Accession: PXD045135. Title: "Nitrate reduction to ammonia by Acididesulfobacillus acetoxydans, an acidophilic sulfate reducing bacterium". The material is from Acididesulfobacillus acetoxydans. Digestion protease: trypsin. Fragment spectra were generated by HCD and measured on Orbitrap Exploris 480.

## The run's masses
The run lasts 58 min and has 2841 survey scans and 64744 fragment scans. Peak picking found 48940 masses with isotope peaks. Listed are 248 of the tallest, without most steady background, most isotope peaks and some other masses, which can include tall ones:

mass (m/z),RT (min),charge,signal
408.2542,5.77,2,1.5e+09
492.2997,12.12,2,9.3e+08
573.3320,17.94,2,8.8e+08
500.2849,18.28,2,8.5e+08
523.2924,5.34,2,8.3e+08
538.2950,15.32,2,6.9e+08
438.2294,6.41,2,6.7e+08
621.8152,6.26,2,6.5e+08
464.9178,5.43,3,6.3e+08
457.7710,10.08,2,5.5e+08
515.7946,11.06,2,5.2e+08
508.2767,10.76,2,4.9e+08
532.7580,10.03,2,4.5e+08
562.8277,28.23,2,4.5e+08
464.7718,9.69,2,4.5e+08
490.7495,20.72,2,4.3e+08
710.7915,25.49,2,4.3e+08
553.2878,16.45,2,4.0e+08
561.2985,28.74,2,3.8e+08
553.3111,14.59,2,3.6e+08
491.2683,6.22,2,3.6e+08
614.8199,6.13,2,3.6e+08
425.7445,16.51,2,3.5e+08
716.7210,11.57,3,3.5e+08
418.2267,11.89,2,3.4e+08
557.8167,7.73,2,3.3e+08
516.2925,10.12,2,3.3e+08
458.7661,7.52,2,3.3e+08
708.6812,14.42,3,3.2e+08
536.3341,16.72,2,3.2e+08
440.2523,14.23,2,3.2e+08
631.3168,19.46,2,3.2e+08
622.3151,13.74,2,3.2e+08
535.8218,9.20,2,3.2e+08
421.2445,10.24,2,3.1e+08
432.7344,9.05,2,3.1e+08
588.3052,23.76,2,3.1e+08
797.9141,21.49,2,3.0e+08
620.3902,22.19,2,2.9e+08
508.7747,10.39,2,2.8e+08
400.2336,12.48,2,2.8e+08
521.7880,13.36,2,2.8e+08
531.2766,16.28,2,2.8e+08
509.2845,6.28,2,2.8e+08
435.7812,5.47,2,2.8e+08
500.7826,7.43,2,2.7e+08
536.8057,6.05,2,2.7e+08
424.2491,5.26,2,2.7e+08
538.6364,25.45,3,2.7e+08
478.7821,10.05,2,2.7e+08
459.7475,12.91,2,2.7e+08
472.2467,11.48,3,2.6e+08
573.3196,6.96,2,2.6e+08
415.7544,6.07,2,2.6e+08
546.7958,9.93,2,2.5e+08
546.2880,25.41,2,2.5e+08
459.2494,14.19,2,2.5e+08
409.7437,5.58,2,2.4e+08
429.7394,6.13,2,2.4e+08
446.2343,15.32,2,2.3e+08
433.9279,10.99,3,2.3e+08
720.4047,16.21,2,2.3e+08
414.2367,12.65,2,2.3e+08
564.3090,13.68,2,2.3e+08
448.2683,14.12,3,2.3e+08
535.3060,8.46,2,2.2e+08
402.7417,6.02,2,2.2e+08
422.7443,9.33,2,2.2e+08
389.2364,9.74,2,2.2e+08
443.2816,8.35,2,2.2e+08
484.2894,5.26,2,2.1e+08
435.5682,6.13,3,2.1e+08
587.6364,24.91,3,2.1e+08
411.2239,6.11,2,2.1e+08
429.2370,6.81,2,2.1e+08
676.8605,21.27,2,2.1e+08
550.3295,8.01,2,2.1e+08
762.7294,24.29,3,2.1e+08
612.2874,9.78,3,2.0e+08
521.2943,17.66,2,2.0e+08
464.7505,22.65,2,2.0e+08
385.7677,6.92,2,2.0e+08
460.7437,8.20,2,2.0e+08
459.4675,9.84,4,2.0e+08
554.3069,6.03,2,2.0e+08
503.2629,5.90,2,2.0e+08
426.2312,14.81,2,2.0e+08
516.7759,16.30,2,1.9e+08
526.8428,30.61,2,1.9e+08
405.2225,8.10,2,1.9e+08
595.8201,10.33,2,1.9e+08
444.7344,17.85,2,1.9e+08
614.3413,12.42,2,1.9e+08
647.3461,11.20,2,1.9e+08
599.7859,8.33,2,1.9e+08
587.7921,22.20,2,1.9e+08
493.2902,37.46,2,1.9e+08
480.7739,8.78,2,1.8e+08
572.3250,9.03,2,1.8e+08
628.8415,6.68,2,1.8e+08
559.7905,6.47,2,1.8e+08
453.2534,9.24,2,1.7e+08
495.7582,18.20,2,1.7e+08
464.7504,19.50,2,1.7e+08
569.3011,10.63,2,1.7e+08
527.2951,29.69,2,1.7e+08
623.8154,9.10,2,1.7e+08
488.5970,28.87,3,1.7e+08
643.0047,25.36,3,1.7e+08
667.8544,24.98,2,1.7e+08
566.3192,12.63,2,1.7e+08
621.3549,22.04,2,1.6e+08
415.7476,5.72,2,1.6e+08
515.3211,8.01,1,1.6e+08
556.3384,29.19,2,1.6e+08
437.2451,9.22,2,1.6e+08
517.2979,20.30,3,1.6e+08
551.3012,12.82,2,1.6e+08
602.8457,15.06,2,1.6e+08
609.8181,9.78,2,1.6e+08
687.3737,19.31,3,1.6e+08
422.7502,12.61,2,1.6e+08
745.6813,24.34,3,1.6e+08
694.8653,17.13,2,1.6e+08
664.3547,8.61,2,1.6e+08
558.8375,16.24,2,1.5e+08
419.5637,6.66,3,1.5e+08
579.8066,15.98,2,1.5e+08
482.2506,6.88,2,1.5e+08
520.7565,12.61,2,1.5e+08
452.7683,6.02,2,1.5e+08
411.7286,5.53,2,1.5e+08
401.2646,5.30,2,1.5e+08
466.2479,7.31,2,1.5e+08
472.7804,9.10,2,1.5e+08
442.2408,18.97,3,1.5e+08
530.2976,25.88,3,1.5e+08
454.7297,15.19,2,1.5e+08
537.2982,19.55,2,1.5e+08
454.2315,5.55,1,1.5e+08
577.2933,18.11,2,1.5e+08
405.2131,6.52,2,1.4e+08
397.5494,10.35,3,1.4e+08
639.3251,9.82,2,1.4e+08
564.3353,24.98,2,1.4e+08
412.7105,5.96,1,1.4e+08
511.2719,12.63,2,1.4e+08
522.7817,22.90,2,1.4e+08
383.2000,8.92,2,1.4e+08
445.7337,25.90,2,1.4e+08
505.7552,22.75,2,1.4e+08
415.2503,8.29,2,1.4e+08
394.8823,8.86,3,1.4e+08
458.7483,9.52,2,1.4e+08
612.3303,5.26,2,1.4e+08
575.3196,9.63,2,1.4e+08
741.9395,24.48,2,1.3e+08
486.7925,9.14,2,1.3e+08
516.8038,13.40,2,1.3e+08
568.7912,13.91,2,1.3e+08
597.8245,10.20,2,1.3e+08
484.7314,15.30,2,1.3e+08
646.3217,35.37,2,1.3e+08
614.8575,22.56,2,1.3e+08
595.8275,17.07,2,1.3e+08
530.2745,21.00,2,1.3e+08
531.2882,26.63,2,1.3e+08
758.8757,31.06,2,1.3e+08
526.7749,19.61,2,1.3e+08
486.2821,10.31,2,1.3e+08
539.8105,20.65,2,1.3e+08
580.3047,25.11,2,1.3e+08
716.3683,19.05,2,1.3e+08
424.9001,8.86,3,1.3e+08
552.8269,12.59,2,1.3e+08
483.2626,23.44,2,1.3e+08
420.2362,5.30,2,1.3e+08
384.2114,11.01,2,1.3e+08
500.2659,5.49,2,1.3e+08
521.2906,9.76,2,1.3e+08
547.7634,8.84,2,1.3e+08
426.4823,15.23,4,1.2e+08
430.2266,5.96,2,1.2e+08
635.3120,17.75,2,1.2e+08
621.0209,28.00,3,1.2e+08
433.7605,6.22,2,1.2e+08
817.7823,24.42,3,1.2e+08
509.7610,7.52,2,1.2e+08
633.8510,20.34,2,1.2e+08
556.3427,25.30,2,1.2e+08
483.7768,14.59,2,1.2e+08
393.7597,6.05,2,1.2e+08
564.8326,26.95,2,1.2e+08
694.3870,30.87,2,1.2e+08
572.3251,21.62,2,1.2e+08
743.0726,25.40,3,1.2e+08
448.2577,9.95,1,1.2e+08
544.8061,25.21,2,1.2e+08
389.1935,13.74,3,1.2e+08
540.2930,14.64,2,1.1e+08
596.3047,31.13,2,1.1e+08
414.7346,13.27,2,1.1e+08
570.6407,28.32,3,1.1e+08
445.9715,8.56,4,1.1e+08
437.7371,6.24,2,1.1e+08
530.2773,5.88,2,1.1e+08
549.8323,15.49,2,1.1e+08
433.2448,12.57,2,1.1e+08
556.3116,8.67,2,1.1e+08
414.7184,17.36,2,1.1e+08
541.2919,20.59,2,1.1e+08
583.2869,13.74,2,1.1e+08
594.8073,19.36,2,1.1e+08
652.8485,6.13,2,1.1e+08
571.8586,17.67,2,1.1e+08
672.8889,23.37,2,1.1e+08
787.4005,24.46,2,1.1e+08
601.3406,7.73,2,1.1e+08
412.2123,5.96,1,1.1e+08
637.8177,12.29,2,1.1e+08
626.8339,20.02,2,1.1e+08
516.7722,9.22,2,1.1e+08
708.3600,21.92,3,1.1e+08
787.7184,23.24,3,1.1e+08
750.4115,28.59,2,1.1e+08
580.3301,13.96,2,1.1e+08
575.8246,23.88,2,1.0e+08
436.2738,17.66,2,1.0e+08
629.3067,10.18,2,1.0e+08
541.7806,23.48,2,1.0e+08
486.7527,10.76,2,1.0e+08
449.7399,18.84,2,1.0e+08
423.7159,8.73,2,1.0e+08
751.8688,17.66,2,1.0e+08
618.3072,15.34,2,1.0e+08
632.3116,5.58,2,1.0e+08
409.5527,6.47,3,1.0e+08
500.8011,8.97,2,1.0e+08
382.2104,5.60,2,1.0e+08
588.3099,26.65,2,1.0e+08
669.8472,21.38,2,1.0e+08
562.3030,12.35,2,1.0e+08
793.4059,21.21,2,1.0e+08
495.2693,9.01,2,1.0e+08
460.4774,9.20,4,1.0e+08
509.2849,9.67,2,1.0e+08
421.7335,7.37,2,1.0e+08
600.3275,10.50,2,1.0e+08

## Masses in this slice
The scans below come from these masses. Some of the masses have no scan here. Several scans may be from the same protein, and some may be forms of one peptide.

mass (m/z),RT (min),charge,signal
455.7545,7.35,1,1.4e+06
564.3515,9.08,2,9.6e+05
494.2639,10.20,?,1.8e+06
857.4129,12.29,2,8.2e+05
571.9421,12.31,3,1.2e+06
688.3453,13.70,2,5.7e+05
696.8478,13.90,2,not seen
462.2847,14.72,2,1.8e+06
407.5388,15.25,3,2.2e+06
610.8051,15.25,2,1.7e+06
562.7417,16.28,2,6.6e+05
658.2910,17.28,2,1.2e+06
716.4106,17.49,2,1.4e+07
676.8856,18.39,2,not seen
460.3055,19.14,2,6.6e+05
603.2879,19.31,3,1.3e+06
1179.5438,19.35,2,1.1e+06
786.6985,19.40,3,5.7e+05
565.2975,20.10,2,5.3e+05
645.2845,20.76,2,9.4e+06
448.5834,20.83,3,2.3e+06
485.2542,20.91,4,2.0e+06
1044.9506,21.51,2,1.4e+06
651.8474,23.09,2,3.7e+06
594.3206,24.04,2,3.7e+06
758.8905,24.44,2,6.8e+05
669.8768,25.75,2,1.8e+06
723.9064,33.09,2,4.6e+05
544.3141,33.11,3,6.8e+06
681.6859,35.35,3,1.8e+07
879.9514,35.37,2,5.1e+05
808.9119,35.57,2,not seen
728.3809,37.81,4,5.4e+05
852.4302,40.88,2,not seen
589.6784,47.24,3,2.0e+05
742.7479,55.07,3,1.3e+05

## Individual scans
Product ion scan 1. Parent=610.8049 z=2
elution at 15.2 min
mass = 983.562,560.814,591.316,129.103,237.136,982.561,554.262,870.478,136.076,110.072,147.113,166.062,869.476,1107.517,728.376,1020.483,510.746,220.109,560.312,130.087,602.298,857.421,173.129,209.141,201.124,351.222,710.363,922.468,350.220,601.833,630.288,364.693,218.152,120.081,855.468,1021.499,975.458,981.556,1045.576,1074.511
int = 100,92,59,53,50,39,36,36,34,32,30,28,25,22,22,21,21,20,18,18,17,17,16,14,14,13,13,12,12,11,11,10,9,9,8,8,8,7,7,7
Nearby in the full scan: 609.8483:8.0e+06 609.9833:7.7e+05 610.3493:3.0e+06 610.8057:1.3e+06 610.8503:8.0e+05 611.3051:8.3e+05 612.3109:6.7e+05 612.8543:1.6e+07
Best hit: LSYEHPEFAK, high
From: Transcription regulator YcdC, C-terminal (DEACI_0309, A0A8S0Y0C1)
What each peak is: 147.113 [y1] | 218.152 [y2] | 591.316 [y5] | 728.376 [y6] | 364.693 [y6²⁺] | 857.421 [y7] | 1020.483 [y8] | 510.746 [y8²⁺] | 1107.517 [y9] | 554.262 [y9²⁺] | 201.124 [b2] | 630.288 [b5] | 129.103 [y1-H2O] | 130.087 [y1-NH3] | 710.363 [y6-H2O] | 173.129 [a2] | 602.298 [a5] | 110.072 [H immonium] | 120.081 [F immonium] | 136.076 [Y immonium]

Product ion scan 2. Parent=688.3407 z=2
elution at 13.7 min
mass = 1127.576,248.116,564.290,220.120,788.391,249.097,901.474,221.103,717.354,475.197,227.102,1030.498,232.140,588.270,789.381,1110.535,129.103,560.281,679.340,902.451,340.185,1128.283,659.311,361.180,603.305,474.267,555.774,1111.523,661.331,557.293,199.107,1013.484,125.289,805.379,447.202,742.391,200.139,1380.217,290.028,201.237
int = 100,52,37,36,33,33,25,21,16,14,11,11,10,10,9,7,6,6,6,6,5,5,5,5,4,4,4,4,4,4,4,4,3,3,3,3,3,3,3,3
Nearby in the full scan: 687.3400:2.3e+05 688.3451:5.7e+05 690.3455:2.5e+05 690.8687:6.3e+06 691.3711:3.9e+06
Best hit: [Gln->pyro-Glu]-QHPEIANEIEGR, high
From: Protein RecA (recA, A0A8S0WQA3)
What each peak is: 232.140 [y2] | 361.180 [y3] | 474.267 [y4] | 603.305 [y5] | 717.354 [y6] | 788.391 [y7] | 901.474 [y8] | 1030.498 [y9] | 1127.576 [y10] | 564.290 [y10²⁺] | 249.097 [b2] | 475.197 [b4] | 588.270 [b5] | 659.311 [b6] | 1013.484 [y9-NH3] | 1110.535 [y10-NH3] | 555.774 [y10-NH3²⁺] | 221.103 [a2] | 560.281 [a5] | 679.340 [parent-H2O²⁺] | 199.107 [internal PE-CO] | 227.102 [internal PE] | 340.185 [internal PEI]

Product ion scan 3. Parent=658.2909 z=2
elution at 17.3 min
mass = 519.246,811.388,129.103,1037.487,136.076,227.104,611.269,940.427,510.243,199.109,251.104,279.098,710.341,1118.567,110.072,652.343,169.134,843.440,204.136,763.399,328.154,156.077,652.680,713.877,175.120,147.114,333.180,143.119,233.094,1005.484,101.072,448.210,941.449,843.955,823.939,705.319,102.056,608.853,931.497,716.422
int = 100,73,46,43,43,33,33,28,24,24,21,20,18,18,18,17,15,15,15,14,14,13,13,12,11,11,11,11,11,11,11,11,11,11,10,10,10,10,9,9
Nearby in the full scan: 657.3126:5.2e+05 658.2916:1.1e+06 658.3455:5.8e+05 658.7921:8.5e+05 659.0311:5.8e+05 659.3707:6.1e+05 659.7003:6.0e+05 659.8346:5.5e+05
Best hit: YDPETVYDEGK, high
From: 6-phosphofructokinase/Triose-phosphate isomerase (DEACI_0068, A0A8S0W5E3)
What each peak is: 147.114 [y1] | 204.136 [y2] | 333.180 [y3] | 448.210 [y4] | 611.269 [y5] | 710.341 [y6] | 811.388 [y7] | 940.427 [y8] | 1037.487 [y9] | 519.246 [y9²⁺] | 279.098 [b2] | 705.319 [b6] | 129.103 [y1-H2O] | 510.243 [y9-H2O²⁺] | 251.104 [a2] | 199.109 [internal PE-CO] | 227.104 [internal PE] | 328.154 [internal PET] | 102.056 [E immonium] | 136.076 [Y immonium]

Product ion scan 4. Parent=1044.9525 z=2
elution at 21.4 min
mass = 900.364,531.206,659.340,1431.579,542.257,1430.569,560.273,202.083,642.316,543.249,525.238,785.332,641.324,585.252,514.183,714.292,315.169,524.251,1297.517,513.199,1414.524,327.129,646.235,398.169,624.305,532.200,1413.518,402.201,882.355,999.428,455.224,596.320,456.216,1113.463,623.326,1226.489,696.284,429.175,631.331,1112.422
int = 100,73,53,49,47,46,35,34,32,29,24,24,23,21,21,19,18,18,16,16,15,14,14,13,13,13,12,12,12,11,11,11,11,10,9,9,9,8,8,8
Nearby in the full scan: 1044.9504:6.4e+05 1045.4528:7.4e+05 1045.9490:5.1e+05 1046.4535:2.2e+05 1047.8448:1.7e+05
Best hit: SNISSAVPASAEEEADPDNAD, fairly high
From: Protein RecA (recA, A0A8S0WQA3)
What each peak is: 531.206 [y5] | 646.235 [y6] | 1430.569 [y14] | 202.083 [b2] | 315.169 [b3] | 402.201 [b4] | 560.273 [b6] | 659.340 [b7] | 513.199 [y5-H2O] | 514.183 [y5-NH3] | 1413.518 [y14-NH3] | 542.257 [b6-H2O] | 543.249 [b6-NH3] | 641.324 [b7-H2O] | 642.316 [b7-NH3] | 327.129 [internal PDN] | 398.169 [internal PDNA] | 585.252 [internal PASAEE] | 1414.524 [y14-NH3 13C] | 1431.579 [y14 13C]

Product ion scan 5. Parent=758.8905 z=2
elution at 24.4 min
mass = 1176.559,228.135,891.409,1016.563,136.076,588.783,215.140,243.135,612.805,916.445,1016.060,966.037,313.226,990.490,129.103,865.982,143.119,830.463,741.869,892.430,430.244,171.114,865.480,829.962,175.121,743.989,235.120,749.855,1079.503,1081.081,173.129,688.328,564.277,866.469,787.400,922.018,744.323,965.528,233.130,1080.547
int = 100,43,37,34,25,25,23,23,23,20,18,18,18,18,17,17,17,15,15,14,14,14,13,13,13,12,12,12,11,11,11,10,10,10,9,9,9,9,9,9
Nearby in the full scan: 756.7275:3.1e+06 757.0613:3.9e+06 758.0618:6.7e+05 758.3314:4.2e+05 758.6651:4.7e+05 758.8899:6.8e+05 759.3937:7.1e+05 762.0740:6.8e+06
Best hit: AVGLPYEVEEPGTR, high
From: Uncharacterized protein (DEACI_0188, A0A8S0Y073)
What each peak is: 175.121 [y1] | 430.244 [y4] | 688.328 [y6] | 787.400 [y7] | 916.445 [y8] | 1079.503 [y9] | 1176.559 [y10] | 588.783 [y10²⁺] | 171.114 [b2] | 228.135 [b3] | 143.119 [a2] | 136.076 [Y immonium]

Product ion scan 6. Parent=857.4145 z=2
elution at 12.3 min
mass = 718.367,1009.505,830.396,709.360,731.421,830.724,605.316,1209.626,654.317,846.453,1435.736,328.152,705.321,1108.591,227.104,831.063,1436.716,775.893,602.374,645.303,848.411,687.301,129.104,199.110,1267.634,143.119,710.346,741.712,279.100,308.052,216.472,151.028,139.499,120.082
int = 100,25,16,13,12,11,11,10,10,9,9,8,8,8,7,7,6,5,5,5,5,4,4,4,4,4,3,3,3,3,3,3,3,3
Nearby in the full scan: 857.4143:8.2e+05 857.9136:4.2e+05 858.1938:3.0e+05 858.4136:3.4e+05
Against scan 3, this peptide measures about 398.25 Da heavier. The peaks in common include scan 3's b2 and b6. Moved by the same mass: that scan's y2 to 602.374 (y5 here), y3 to 731.421 (y6 here), y4 to 846.453 (y7 here), y5 to 1009.505 (y8 here), y6 to 1108.591 (y9 here).
Best hit: YDPETVYDEGKNRK, high
From: 6-phosphofructokinase/Triose-phosphate isomerase (DEACI_0068, A0A8S0W5E3)
What each peak is: 602.374 [y5] | 731.421 [y6] | 846.453 [y7] | 1009.505 [y8] | 1108.591 [y9] | 1209.626 [y10] | 605.316 [y10²⁺] | 1435.736 [y12] | 718.367 [y12²⁺] | 775.893 [y13²⁺] | 279.100 [b2] | 705.321 [b6] | 129.104 [y1-H2O] | 709.360 [y12-H2O²⁺] | 687.301 [b6-H2O] | 848.411 [parent-H2O²⁺] | 199.110 [internal PE-CO] | 227.104 [internal PE] | 328.152 [internal PET]

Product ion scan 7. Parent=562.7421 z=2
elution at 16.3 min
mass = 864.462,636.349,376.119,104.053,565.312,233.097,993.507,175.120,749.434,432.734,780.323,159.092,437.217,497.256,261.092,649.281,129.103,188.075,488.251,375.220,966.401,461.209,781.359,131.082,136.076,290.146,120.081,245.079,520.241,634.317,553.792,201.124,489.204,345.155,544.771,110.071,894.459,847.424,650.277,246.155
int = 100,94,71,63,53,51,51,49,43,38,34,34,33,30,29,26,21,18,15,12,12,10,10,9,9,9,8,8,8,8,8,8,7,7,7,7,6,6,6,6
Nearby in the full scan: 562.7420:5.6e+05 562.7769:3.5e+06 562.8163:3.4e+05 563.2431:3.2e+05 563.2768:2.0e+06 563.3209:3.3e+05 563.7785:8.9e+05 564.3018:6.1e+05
Best hit: SAWMEETDR, high
From: Protein-arginine kinase (mcsB, A0A8S0WEE4)
What each peak is: 175.120 [y1] | 290.146 [y2] | 520.241 [y4] | 649.281 [y5] | 780.323 [y6] | 966.401 [y7] | 345.155 [b3] | 131.082 [a2] | 104.053 [M immonium] | 159.092 [W immonium]

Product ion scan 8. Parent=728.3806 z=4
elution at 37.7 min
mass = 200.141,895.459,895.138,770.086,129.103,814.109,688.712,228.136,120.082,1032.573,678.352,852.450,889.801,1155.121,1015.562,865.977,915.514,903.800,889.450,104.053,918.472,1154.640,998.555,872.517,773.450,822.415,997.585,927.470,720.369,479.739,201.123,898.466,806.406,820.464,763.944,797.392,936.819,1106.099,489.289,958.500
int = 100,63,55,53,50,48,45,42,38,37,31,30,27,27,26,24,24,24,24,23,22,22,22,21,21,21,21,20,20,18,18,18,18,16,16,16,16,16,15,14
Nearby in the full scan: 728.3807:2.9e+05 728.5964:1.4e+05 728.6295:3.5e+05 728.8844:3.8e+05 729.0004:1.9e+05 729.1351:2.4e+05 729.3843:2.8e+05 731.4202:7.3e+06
Best hit: NLEDMPFPHVMSAELAQKVEEKLVR, fairly high
From: Protein-arginine kinase (mcsB, A0A8S0WEE4)
What each peak is: 773.450 [y6] | 872.517 [y7] | 865.977 [y15²⁺] | 915.514 [y16²⁺] | 1032.573 [y18²⁺] | 688.712 [y18³⁺] | 1106.099 [y19²⁺] | 1154.640 [y20²⁺] | 770.086 [y20³⁺] | 895.138 [y23³⁺] | 228.136 [b2] | 200.141 [a2] | 104.053 [M immonium] | 120.082 [F immonium]

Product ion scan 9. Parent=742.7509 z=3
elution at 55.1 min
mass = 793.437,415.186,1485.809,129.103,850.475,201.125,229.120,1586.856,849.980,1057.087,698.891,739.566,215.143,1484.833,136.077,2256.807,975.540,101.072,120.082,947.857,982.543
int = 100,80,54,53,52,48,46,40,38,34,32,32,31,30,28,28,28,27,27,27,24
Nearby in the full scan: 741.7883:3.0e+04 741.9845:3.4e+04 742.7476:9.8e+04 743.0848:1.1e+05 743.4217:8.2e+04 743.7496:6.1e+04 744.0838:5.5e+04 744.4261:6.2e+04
Best hit: IDGELITPGEILEKIREVMA, fairly high
From: 2-oxoglutarate synthase subunit KorA (DEACI_2105, A0A8S0W394)
What each peak is: 975.540 [y8] | 1484.833 [y13] | 793.437 [y14²⁺] | 849.980 [y15²⁺] | 1057.087 [y19²⁺] | 229.120 [b2] | 415.186 [b4] | 201.125 [a2] | 215.143 [internal IT] | 850.475 [y15²⁺ 13C]

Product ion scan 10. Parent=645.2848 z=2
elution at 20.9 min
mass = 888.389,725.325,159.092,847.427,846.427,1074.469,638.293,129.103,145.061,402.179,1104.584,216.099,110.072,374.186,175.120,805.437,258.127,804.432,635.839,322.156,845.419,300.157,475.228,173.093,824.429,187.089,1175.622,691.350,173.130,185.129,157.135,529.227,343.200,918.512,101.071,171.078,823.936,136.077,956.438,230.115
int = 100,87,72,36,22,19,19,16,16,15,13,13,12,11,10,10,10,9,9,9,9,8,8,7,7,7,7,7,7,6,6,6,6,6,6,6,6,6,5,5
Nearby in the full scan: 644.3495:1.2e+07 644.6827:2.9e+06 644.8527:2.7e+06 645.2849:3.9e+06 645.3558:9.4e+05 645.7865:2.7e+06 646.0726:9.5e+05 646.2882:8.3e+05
Best hit: SGAWYSYNGER, high
From: Protein RecA (recA, A0A8S0WQA3)
What each peak is: 175.120 [y1] | 475.228 [y4] | 638.293 [y5] | 725.325 [y6] | 888.389 [y7] | 1074.469 [y8] | 145.061 [b2] | 216.099 [b3] | 402.179 [b4] | 529.227 [y8-NH3²⁺] | 374.186 [a4] | 258.127 [internal AW] | 136.077 [Y immonium] | 159.092 [W immonium]

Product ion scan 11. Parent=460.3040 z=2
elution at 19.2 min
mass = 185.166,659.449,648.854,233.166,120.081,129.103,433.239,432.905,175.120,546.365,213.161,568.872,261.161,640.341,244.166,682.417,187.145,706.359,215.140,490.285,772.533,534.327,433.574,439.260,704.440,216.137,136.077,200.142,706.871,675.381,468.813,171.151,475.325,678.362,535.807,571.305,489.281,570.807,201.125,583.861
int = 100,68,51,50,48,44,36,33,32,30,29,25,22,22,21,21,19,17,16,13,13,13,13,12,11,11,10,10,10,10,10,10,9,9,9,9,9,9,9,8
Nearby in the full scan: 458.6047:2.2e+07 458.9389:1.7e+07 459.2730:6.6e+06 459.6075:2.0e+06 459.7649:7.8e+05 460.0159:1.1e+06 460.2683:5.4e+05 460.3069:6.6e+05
Best hit: FLIALSKK, high
From: Na+/Pi-cotransporter protein (DEACI_1305, A0A8S0WF42)
What each peak is: 475.325 [y4] | 546.365 [y5] | 659.449 [y6] | 772.533 [y7] | 261.161 [b2] | 129.103 [y1-H2O] | 233.166 [a2] | 120.081 [F immonium]

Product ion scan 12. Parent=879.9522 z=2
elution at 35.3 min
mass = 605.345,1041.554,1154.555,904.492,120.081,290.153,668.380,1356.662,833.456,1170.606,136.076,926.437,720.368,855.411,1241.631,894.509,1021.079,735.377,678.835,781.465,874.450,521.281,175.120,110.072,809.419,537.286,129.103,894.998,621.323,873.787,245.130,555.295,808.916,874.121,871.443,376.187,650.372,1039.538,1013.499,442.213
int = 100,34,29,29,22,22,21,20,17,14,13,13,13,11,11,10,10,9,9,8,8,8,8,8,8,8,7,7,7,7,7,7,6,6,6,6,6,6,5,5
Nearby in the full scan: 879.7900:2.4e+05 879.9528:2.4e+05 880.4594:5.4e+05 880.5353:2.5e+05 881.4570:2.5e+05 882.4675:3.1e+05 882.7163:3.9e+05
Best hit: AAFIDAEHALDPVYAR, high
From: Protein RecA (recA, A0A8S0WQA3)
What each peak is: 175.120 [y1] | 605.345 [y5] | 720.368 [y6] | 833.456 [y7] | 904.492 [y8] | 1041.554 [y9] | 521.281 [y9²⁺] | 1170.606 [y10] | 1241.631 [y11] | 621.323 [y11²⁺] | 1356.662 [y12] | 678.835 [y12²⁺] | 735.377 [y13²⁺] | 808.916 [y14²⁺] | 290.153 [b3] | 855.411 [b8] | 926.437 [b9] | 1039.538 [b10] | 1154.555 [b11] | 871.443 [parent-NH3²⁺] | 376.187 [internal FID] | 110.072 [H immonium] | 120.081 [F immonium] | 136.076 [Y immonium] | 809.419 [y14²⁺ 13C]

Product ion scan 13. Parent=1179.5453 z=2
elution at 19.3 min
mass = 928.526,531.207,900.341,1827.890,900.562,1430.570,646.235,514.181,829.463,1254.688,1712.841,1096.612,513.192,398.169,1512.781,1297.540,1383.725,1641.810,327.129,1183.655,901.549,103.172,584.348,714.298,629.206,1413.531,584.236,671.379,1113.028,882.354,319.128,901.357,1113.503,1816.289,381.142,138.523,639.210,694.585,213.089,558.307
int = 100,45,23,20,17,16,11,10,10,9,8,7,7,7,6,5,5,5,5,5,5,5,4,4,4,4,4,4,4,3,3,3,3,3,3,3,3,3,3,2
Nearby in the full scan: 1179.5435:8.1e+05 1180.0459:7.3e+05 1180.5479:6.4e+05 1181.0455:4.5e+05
Relative to scan 4, the neutral mass is about 269.19 Da heavier. Recurring here: that scan's y5, y6 and y14. Moved by the same mass: that scan's b3 to 584.348 (b5 here), b4 to 671.379 (b6 here), b6 to 829.463 (b8 here), b7 to 928.526 (b9 here).
Best hit: IRSNISSAVPASAEEEADPDNAD, high
From: Protein RecA (recA, A0A8S0WQA3)
What each peak is: 319.128 [y3] | 531.207 [y5] | 646.235 [y6] | 1430.570 [y14] | 584.348 [b5] | 671.379 [b6] | 829.463 [b8] | 928.526 [b9] | 1096.612 [b11] | 1183.655 [b12] | 1254.688 [b13] | 1383.725 [b14] | 1512.781 [b15] | 1641.810 [b16] | 1712.841 [b17] | 1827.890 [b18] | 1113.028 [b22²⁺] | 513.192 [y5-H2O] | 514.181 [y5-NH3] | 629.206 [y6-NH3] | 1413.531 [y14-NH3] | 213.089 [internal DP] | 398.169 [internal PDNA]

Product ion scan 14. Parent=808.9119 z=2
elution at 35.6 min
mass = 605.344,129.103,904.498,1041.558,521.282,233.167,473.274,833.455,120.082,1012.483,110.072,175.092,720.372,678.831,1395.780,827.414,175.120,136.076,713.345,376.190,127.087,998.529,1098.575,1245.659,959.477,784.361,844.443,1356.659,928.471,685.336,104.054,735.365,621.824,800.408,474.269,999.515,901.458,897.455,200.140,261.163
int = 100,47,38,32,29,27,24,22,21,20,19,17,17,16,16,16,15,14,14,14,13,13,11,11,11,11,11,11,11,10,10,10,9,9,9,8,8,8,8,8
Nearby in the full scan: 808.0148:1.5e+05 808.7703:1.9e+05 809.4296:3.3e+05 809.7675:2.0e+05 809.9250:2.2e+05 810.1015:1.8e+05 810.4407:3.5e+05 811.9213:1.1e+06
Relative to scan 12, this peptide measures about 142.08 Da lighter. Shared peaks include scan 12's y5, y6, y7, y8, y9, y9²⁺, y12 and y12²⁺. Shifted by that mass: scan 12's b9 to 784.361 (b7 here), b10 to 897.455 (b8 here), b11 to 1012.483 (b9 here).
Best hit: FIDAEHALDPVYAR, high
From: Protein RecA (recA, A0A8S0WQA3)
What each peak is: 175.120 [y1] | 605.344 [y5] | 720.372 [y6] | 833.455 [y7] | 904.498 [y8] | 1041.558 [y9] | 521.282 [y9²⁺] | 1356.659 [y12] | 678.831 [y12²⁺] | 261.163 [b2] | 376.190 [b3] | 784.361 [b7] | 897.455 [b8] | 1012.483 [b9] | 233.167 [a2] | 800.408 [parent-NH3²⁺] | 110.072 [H immonium] | 120.082 [F immonium] | 136.076 [Y immonium]

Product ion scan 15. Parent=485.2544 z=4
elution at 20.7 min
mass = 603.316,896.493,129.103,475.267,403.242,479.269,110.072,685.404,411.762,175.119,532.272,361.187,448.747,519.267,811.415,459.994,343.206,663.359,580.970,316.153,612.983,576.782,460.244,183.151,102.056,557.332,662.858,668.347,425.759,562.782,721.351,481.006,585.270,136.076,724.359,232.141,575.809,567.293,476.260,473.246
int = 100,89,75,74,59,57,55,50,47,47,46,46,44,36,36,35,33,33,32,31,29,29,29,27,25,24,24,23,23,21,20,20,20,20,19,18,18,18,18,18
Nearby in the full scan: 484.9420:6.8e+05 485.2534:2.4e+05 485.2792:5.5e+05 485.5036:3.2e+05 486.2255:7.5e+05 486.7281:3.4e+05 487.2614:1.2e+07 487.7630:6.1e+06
Compared with scan 2, this peptide measures about 562.32 Da heavier. Recurring here: scan 2's y2, y3 and y5. Moved by the same mass: scan 2's b2 to 811.415 (b6 here).
Best hit: EFLRQHPEIANEIEGR, fairly high
From: Protein RecA (recA, A0A8S0WQA3)
What each peak is: 175.119 [y1] | 232.141 [y2] | 361.187 [y3] | 603.316 [y5] | 811.415 [b6] | 519.267 [b8²⁺] | 575.809 [b9²⁺] | 668.347 [b11²⁺] | 567.293 [b9-NH3²⁺] | 724.359 [b12-NH3²⁺] | 102.056 [a1] | 481.006 [parent-NH3⁴⁺] | 110.072 [H immonium]

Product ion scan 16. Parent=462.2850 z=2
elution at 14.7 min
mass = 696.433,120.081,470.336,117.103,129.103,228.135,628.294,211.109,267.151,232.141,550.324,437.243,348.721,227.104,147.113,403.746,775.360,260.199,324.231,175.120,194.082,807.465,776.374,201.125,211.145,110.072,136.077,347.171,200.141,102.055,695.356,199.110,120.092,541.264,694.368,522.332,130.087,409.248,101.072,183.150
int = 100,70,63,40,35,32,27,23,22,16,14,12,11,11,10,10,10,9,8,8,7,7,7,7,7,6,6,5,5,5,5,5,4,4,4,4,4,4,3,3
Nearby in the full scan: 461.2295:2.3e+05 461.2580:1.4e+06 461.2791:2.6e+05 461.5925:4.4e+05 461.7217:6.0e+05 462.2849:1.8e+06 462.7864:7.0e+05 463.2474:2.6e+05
Best hit: VQPEPLLK, high
From: Na+/Pi-cotransporter protein (DEACI_1305, A0A8S0WF42)
What each peak is: 147.113 [y1] | 260.199 [y2] | 470.336 [y4] | 696.433 [y6] | 348.721 [y6²⁺] | 228.135 [b2] | 129.103 [y1-H2O] | 130.087 [y1-NH3] | 807.465 [y7-NH3] | 403.746 [y7-H2O²⁺] | 211.109 [b2-NH3] | 200.141 [a2] | 183.150 [internal PL-CO] | 199.110 [internal PE-CO] | 211.145 [internal PL] | 227.104 [internal PE] | 324.231 [internal PLL] | 437.243 [internal PEPL] | 550.324 [internal PEPLL] | 101.072 [Q immonium] | 102.055 [E immonium]

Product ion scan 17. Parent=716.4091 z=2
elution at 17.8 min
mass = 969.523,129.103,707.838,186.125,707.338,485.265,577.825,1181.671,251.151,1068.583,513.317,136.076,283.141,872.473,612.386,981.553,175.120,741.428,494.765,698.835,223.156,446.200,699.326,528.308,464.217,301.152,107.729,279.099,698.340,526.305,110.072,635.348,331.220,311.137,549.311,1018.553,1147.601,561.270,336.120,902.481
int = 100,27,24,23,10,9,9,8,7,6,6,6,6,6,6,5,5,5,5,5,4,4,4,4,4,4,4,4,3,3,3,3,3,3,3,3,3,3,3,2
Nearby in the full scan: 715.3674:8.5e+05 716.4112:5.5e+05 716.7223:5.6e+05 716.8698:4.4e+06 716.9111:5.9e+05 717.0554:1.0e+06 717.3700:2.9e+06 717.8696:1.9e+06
Best hit: HLISPALVNSPAGR, fairly high
From: Protein-arginine kinase (mcsB, A0A8S0WEE4)
What each peak is: 175.120 [y1] | 981.553 [y10] | 1068.583 [y11] | 1181.671 [y12] | 251.151 [b2] | 223.156 [a2] | 110.072 [H immonium]
Likely also present: YDGKPMEVGPLAR/2 at m/z 716.87, with 279.099 [b2] | 336.120 [b3] | 464.217 [b4] | 513.317 [y5] | 561.270 [b5] | 612.386 [y6] | 741.428 [y7] | 872.473 [y8] | 969.523 [y9]

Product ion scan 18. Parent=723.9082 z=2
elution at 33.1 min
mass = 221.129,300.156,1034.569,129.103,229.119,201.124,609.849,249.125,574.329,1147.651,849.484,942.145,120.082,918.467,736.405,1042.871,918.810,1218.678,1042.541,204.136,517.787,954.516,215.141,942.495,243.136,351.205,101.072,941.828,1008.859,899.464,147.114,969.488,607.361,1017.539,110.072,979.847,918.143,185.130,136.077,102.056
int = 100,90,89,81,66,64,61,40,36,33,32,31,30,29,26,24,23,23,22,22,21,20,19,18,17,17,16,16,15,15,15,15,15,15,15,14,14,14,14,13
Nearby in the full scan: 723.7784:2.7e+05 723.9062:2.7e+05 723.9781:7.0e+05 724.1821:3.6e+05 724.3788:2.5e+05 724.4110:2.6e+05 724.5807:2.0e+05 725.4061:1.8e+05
Best hit: DIALGQIEKQFGK, high
From: Protein RecA (recA, A0A8S0WQA3)
What each peak is: 147.114 [y1] | 204.136 [y2] | 351.205 [y3] | 607.361 [y5] | 736.405 [y6] | 849.484 [y7] | 1034.569 [y9] | 517.787 [y9²⁺] | 1147.651 [y10] | 574.329 [y10²⁺] | 1218.678 [y11] | 609.849 [y11²⁺] | 229.119 [b2] | 300.156 [b3] | 129.103 [y1-H2O] | 1017.539 [y9-NH3] | 201.124 [a2] | 185.130 [internal IA] | 215.141 [internal IE-CO] | 243.136 [internal IE] | 101.072 [Q immonium] | 102.056 [E immonium] | 120.082 [F immonium]

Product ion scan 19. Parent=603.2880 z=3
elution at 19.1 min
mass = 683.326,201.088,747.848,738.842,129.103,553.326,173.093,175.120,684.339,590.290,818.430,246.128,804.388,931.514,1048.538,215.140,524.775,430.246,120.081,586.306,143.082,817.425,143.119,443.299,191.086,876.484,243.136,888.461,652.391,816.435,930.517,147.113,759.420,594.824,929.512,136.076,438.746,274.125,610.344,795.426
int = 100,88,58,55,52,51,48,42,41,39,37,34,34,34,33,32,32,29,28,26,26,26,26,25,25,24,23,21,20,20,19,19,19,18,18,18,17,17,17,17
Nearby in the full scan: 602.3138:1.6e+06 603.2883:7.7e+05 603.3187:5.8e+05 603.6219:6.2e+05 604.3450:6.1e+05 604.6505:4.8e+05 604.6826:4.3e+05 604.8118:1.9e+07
Best hit: AEIEGEMGDSHVGLHAR, high
From: Protein RecA (recA, A0A8S0WQA3)
What each peak is: 175.120 [y1] | 553.326 [y5] | 652.391 [y6] | 876.484 [y8] | 438.746 [y8²⁺] | 1048.538 [y10] | 524.775 [y10²⁺] | 590.290 [y11²⁺] | 683.326 [y13²⁺] | 747.848 [y14²⁺] | 804.388 [y15²⁺] | 201.088 [b2] | 738.842 [y14-H2O²⁺] | 173.093 [a2] | 215.140 [internal EI-CO] | 243.136 [internal EI]

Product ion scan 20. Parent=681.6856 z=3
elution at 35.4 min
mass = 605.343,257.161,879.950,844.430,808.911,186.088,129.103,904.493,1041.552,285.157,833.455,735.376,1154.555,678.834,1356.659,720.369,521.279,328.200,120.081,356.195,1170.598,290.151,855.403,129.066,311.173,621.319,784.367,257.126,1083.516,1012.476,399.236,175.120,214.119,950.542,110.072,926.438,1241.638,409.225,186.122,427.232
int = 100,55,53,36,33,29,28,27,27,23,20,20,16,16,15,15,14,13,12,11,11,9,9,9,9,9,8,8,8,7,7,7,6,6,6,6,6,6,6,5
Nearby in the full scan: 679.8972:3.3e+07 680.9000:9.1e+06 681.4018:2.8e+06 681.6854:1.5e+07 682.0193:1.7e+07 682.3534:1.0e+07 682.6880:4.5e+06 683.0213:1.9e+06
Compared with scan 12, the neutral mass is about 284.15 Da heavier. The two peak together, so the shorter may have broken off the longer in the ion source. Shared peaks include scan 12's y9²⁺, y10, y11, y11²⁺, y12, y12²⁺, y13²⁺ and y14²⁺.
Best hit: AGGVAAFIDAEHALDPVYAR, high
From: Protein RecA (recA, A0A8S0WQA3)
What each peak is: 175.120 [y1] | 409.225 [y3] | 605.343 [y5] | 720.369 [y6] | 833.455 [y7] | 904.493 [y8] | 1041.552 [y9] | 521.279 [y9²⁺] | 1170.598 [y10] | 1241.638 [y11] | 621.319 [y11²⁺] | 1356.659 [y12] | 678.834 [y12²⁺] | 735.376 [y13²⁺] | 808.911 [y14²⁺] | 844.430 [y15²⁺] | 879.950 [y16²⁺] | 129.066 [b2] | 186.088 [b3] | 285.157 [b4] | 356.195 [b5] | 427.232 [b6] | 257.161 [a4] | 328.200 [a5] | 399.236 [a6] | 214.119 [internal GGV] | 290.151 [internal AAF] | 110.072 [H immonium] | 120.081 [F immonium]

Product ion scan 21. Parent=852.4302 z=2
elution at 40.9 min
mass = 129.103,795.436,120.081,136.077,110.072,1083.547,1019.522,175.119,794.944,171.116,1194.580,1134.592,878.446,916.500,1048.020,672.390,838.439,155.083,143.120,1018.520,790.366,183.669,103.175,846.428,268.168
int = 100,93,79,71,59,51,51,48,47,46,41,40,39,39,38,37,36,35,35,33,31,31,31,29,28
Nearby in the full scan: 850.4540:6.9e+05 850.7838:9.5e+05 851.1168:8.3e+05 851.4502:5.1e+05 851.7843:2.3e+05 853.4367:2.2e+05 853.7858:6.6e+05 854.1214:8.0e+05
Best hit: no reliable match

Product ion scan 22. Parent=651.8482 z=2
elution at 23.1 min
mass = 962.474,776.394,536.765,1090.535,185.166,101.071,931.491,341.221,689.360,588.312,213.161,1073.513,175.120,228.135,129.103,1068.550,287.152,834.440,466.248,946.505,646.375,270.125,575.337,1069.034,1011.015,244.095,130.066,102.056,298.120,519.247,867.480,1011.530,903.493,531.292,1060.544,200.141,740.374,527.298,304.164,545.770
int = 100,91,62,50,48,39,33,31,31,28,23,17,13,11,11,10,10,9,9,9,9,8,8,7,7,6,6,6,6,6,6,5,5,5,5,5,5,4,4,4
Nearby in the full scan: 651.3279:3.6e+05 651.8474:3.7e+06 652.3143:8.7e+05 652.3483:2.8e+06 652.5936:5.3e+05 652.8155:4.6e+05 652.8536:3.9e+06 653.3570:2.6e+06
Best hit: LVQWSTGNLER, high
From: Na+/Pi-cotransporter protein (DEACI_1305, A0A8S0WF42)
What each peak is: 175.120 [y1] | 304.164 [y2] | 531.292 [y4] | 588.312 [y5] | 689.360 [y6] | 776.394 [y7] | 962.474 [y8] | 1090.535 [y9] | 545.770 [y9²⁺] | 213.161 [b2] | 341.221 [b3] | 527.298 [b4] | 1073.513 [y9-NH3] | 536.765 [y9-H2O²⁺] | 185.166 [a2] | 200.141 [internal VQ-CO] | 228.135 [internal VQ] | 101.071 [Q immonium] | 102.056 [E immonium]
Likely also present: ENEPGMAGIVMR/2 at m/z 652.31, with 244.095 [b2] | 575.337 [y5] | 646.375 [y6] | 834.440 [y8] | 931.491 [y9]

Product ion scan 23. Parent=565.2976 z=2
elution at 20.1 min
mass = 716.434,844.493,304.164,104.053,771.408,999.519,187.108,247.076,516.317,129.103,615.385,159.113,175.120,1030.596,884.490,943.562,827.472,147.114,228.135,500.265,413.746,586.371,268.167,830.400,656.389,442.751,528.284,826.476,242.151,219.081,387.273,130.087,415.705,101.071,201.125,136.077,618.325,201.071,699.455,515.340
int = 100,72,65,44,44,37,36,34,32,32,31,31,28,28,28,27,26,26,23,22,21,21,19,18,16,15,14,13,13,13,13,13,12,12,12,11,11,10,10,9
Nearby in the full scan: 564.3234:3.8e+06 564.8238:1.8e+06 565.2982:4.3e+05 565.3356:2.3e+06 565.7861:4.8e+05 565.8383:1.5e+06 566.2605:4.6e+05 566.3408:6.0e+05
Best hit: GDEELAAGVIR, fairly high
From: Na+/Pi-cotransporter protein (DEACI_1305, A0A8S0WF42)
What each peak is: 175.120 [y1] | 387.273 [y3] | 586.371 [y6] | 699.455 [y7]
Likely also present: VSVQTVEVIR/2 at m/z 565.33, with 187.108 [b2] | 516.317 [y4] | 615.385 [y5] | 716.434 [y6] | 844.493 [y7] | 943.562 [y8] | 1030.596 [y9]

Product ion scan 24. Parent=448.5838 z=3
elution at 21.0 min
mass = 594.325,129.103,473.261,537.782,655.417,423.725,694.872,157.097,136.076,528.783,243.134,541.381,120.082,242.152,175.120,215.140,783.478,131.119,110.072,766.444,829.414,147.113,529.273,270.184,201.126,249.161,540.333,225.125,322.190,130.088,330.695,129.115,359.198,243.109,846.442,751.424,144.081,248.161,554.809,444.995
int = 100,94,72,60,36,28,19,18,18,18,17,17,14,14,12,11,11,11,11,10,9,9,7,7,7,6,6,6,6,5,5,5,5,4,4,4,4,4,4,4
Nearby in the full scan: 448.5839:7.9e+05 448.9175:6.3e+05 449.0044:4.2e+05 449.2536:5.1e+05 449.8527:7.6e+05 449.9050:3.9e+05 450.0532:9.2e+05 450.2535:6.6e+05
Best hit: GVLEVGEESLRR, high
From: Na+/Pi-cotransporter protein (DEACI_1305, A0A8S0WF42)
What each peak is: 175.120 [y1] | 330.695 [y5²⁺] | 846.442 [y7] | 423.725 [y7²⁺] | 473.261 [y8²⁺] | 537.782 [y9²⁺] | 594.325 [y10²⁺] | 157.097 [b2] | 270.184 [b3] | 829.414 [y7-NH3] | 528.783 [y9-H2O²⁺] | 529.273 [y9-NH3²⁺] | 129.103 [a2] | 201.126 [internal SL] | 215.140 [internal LE-CO] | 225.125 [internal LE-H2O] | 243.134 [internal LE] | 129.115 [R immonium]

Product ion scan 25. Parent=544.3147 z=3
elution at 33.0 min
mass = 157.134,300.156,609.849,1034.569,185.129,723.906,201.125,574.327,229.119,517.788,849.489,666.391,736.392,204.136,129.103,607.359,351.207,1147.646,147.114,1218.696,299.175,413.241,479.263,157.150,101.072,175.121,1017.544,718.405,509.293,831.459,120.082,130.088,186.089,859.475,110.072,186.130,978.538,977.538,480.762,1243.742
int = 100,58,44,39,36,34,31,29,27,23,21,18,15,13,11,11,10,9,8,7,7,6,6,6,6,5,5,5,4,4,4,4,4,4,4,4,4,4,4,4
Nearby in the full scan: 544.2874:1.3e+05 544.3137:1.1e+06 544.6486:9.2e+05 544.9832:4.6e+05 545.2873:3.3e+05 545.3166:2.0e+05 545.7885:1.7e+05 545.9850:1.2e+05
Compared with scan 18, the neutral mass is about 184.12 Da heavier. The two peak together, so the shorter may have broken off the longer in the ion source. The peaks in common include scan 18's y5, y7, y9, y9²⁺, y10, y10²⁺, y11 and y11²⁺. Shifted by that mass: scan 18's b2 to 413.241 (b4 here).
Best hit: ALDIALGQIEKQFGK, high
From: Protein RecA (recA, A0A8S0WQA3)
What each peak is: 147.114 [y1] | 204.136 [y2] | 351.207 [y3] | 479.263 [y4] | 607.359 [y5] | 849.489 [y7] | 977.538 [y8] | 1034.569 [y9] | 517.788 [y9²⁺] | 1147.646 [y10] | 574.327 [y10²⁺] | 1218.696 [y11] | 609.849 [y11²⁺] | 666.391 [y12²⁺] | 723.906 [y13²⁺] | 185.129 [b2] | 300.156 [b3] | 413.241 [b4] | 129.103 [y1-H2O] | 130.088 [y1-NH3] | 480.762 [y8-NH3²⁺] | 1017.544 [y9-NH3] | 157.134 [a2] | 186.089 [internal GQ] | 201.125 [internal LD-CO] | 229.119 [internal LD] | 299.175 [internal LGQ] | 101.072 [Q immonium] | 120.082 [F immonium] | 978.538 [y8 13C]

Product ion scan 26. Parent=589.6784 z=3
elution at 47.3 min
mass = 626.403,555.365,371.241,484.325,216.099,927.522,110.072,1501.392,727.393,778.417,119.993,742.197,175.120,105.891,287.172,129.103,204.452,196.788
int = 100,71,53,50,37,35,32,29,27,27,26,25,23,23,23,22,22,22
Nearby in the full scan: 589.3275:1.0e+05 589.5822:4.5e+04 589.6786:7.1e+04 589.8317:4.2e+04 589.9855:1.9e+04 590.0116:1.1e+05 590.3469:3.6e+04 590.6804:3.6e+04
Best hit: SGAVDVVVIDSVAALVPR, fairly high
From: Protein RecA (recA, A0A8S0WQA3)
What each peak is: 175.120 [y1] | 371.241 [y3] | 484.325 [y4] | 555.365 [y5] | 626.403 [y6] | 927.522 [y9] | 216.099 [b3] | 727.393 [b8]

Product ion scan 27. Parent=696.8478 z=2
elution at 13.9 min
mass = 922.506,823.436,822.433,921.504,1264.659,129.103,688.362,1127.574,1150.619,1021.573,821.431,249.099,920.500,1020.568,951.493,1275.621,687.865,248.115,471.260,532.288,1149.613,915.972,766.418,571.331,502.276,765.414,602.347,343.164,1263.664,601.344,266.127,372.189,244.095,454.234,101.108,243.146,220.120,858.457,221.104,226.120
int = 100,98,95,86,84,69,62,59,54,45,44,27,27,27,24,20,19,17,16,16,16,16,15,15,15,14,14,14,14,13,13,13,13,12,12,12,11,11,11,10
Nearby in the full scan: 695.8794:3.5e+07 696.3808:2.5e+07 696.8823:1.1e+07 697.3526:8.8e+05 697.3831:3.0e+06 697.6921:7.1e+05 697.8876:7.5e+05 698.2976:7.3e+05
Best hit: QHPEIANEIEGR, low
From: Protein RecA (recA, A0A8S0WQA3), if the peptide is right
What each peak is: 1127.574 [y10] | 266.127 [b2] | 248.115 [b2-H2O] | 249.099 [b2-NH3]
Likely also present: KNEVVGYVAQAGR/2 at m/z 695.88, with 243.146 [b2] | 372.189 [b3] | 502.276 [y5] | 601.344 [y6] | 821.431 [y8] | 920.500 [y9]

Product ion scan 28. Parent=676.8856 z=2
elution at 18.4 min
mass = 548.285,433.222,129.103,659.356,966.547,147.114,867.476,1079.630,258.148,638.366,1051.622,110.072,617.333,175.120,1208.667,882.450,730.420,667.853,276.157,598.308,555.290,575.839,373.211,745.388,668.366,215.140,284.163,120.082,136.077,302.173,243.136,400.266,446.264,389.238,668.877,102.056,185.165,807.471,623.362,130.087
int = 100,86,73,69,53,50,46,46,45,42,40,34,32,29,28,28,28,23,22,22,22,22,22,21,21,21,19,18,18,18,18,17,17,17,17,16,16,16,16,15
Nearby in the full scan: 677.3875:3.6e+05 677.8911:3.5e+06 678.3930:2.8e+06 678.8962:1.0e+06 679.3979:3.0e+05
Best hit: TTVALHIAAEAQK, high
From: Protein RecA (recA, A0A8S0WQA3)
What each peak is: 147.114 [y1] | 617.333 [y6] | 730.420 [y7] | 867.476 [y8] | 575.839 [y11²⁺] | 302.173 [b3] | 373.211 [b4] | 623.362 [b6] | 807.471 [b8] | 129.103 [y1-H2O] | 130.087 [y1-NH3] | 258.148 [y2-NH3] | 284.163 [b3-H2O] | 668.366 [parent-NH3²⁺] | 102.056 [E immonium] | 110.072 [H immonium]

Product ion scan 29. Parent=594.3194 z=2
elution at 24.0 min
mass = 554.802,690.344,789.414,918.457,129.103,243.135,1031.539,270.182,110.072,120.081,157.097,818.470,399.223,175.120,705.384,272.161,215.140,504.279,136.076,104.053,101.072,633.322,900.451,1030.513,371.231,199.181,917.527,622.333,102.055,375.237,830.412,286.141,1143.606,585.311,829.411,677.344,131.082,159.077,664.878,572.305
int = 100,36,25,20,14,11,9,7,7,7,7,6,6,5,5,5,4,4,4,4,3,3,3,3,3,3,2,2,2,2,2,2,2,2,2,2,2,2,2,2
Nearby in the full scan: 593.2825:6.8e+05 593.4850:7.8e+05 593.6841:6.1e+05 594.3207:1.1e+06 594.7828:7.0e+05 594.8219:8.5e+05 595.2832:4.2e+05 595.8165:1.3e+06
Against scan 24, the neutral mass is about 156.11 Da lighter. Shared peaks include scan 24's b2, b3 and y1. Shifted by that mass: that scan's y7 to 690.344 (y6 here).
Best hit: GVLEVGEESLR, high
From: Na+/Pi-cotransporter protein (DEACI_1305, A0A8S0WF42)
What each peak is: 175.120 [y1] | 375.237 [y3] | 504.279 [y4] | 633.322 [y5] | 690.344 [y6] | 789.414 [y7] | 918.457 [y8] | 1031.539 [y9] | 157.097 [b2] | 270.182 [b3] | 399.223 [b4] | 900.451 [y8-H2O] | 129.103 [a2] | 585.311 [parent-H2O²⁺] | 215.140 [internal LE-CO] | 243.135 [internal LE] | 286.141 [internal EVG] | 102.055 [E immonium]
Likely also present: SALVIGAETLSK/2 at m/z 594.85, with 159.077 [b2] | 272.161 [b3] | 371.231 [b4] | 705.384 [y7] | 818.470 [y8] | 917.527 [y9]

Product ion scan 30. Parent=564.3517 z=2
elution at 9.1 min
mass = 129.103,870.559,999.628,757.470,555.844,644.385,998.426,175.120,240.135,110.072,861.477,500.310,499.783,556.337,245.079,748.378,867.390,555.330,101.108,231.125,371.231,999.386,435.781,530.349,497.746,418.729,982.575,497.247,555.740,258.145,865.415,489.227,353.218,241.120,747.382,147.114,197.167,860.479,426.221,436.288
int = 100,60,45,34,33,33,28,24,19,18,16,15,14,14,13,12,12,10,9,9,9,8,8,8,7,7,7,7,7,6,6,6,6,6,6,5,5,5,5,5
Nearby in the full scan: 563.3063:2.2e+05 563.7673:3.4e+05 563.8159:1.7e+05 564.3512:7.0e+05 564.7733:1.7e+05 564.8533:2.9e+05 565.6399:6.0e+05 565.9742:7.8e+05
Best hit: KELLNNLKR, high
From: Methyltransferase domain protein (DEACI_0410, A0A8S0WLH5)
What each peak is: 175.120 [y1] | 530.349 [y4] | 644.385 [y5] | 757.470 [y6] | 870.559 [y7] | 435.781 [y7²⁺] | 500.310 [y8²⁺] | 258.145 [b2] | 371.231 [b3] | 982.575 [y8-NH3] | 240.135 [b2-H2O] | 241.120 [b2-NH3] | 353.218 [b3-H2O] | 101.108 [a1] | 555.844 [parent-NH3²⁺]

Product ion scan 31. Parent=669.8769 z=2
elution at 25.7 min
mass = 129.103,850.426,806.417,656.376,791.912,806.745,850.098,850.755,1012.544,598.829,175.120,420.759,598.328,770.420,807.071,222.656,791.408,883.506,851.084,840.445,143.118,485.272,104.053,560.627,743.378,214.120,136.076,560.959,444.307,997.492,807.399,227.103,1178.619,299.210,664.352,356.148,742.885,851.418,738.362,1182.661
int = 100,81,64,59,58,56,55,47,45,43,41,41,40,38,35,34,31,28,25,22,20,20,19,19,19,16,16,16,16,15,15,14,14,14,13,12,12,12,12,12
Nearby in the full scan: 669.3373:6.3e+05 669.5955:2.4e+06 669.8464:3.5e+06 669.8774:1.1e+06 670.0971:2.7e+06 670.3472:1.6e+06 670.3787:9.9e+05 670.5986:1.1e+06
Best hit: GVGIELNPVVADR, high
From: Methyltransferase domain protein (DEACI_0410, A0A8S0WLH5)
What each peak is: 175.120 [y1] | 656.376 [y6] | 770.420 [y7] | 883.506 [y8] | 1012.544 [y9] | 1182.661 [y11] | 214.120 [b3] | 129.103 [a2]

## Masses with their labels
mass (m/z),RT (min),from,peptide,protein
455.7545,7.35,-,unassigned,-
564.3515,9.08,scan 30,KELLNNLKR,Methyltransferase domain protein (A0A8S0WLH5)
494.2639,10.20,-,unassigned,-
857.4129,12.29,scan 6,YDPETVYDEGKNRK,6-phosphofructokinase/Triose-phosphate isomerase (A0A8S0W5E3)
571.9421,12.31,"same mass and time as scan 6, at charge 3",YDPETVYDEGKNRK,6-phosphofructokinase/Triose-phosphate isomerase (A0A8S0W5E3)
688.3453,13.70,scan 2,[Gln->pyro-Glu]-QHPEIANEIEGR,recA
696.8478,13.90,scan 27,QHPEIANEIEGR (uncertain),"recA, if the peptide is right"
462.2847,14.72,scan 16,VQPEPLLK,Na+/Pi-cotransporter protein (A0A8S0WF42)
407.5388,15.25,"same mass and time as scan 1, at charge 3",LSYEHPEFAK,"Transcription regulator YcdC, C-terminal (A0A8S0Y0C1)"
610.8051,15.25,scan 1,LSYEHPEFAK,"Transcription regulator YcdC, C-terminal (A0A8S0Y0C1)"
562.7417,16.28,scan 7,SAWMEETDR,mcsB
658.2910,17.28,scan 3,YDPETVYDEGK,6-phosphofructokinase/Triose-phosphate isomerase (A0A8S0W5E3)
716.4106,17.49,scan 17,HLISPALVNSPAGR,mcsB
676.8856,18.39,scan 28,TTVALHIAAEAQK,recA
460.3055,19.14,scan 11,FLIALSKK,Na+/Pi-cotransporter protein (A0A8S0WF42)
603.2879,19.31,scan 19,AEIEGEMGDSHVGLHAR,recA
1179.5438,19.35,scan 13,IRSNISSAVPASAEEEADPDNAD,recA
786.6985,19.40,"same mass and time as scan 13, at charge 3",IRSNISSAVPASAEEEADPDNAD,recA
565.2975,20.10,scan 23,GDEELAAGVIR,Na+/Pi-cotransporter protein (A0A8S0WF42)
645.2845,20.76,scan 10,SGAWYSYNGER,recA
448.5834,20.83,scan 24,GVLEVGEESLRR,Na+/Pi-cotransporter protein (A0A8S0WF42)
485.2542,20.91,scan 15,EFLRQHPEIANEIEGR,recA
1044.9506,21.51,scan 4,SNISSAVPASAEEEADPDNAD,recA
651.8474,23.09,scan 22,LVQWSTGNLER,Na+/Pi-cotransporter protein (A0A8S0WF42)
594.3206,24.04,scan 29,GVLEVGEESLR,Na+/Pi-cotransporter protein (A0A8S0WF42)
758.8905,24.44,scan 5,AVGLPYEVEEPGTR,Uncharacterized protein (A0A8S0Y073)
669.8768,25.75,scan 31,GVGIELNPVVADR,Methyltransferase domain protein (A0A8S0WLH5)
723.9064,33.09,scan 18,DIALGQIEKQFGK,recA
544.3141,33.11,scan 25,ALDIALGQIEKQFGK,recA
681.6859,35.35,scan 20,AGGVAAFIDAEHALDPVYAR,recA
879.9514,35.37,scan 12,AAFIDAEHALDPVYAR,recA
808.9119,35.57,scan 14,FIDAEHALDPVYAR,recA
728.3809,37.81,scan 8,NLEDMPFPHVMSAELAQKVEEKLVR,mcsB
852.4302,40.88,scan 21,unassigned,-
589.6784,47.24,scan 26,SGAVDVVVIDSVAALVPR,recA
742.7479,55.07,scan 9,IDGELITPGEILEKIREVMA,2-oxoglutarate synthase subunit KorA (A0A8S0W394)

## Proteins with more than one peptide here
- Scans 2, 4, 10, 12, 13, 14, 15, 18, 19, 20, 25, 26 and 28: 13 peptides of Protein RecA (recA, A0A8S0WQA3). These scans cover residues 9-23, 74-106, 136-170, 288-298 and 308-346 of its 346 residues. Scan 27 may belong here too.
- Scans 3 and 6: 2 peptides of 6-phosphofructokinase/Triose-phosphate isomerase (DEACI_0068, A0A8S0W5E3). These scans cover residues 234-247 of its 413 residues.
- Scans 7, 8 and 17: 3 peptides of Protein-arginine kinase (mcsB, A0A8S0WEE4). These scans cover residues 33-41, 55-79 and 111-124 of its 374 residues.
- Scans 11, 16, 22, 23, 24 and 29: 6 peptides of Na+/Pi-cotransporter protein (DEACI_1305, A0A8S0WF42). These scans cover residues 251-261, 297-304, 345-356, 374-381 and 454-464 of its 529 residues.
- Scans 30 and 31: 2 peptides of Methyltransferase domain protein (DEACI_0410, A0A8S0WLH5). These scans cover residues 185-197 and 244-252 of its 336 residues.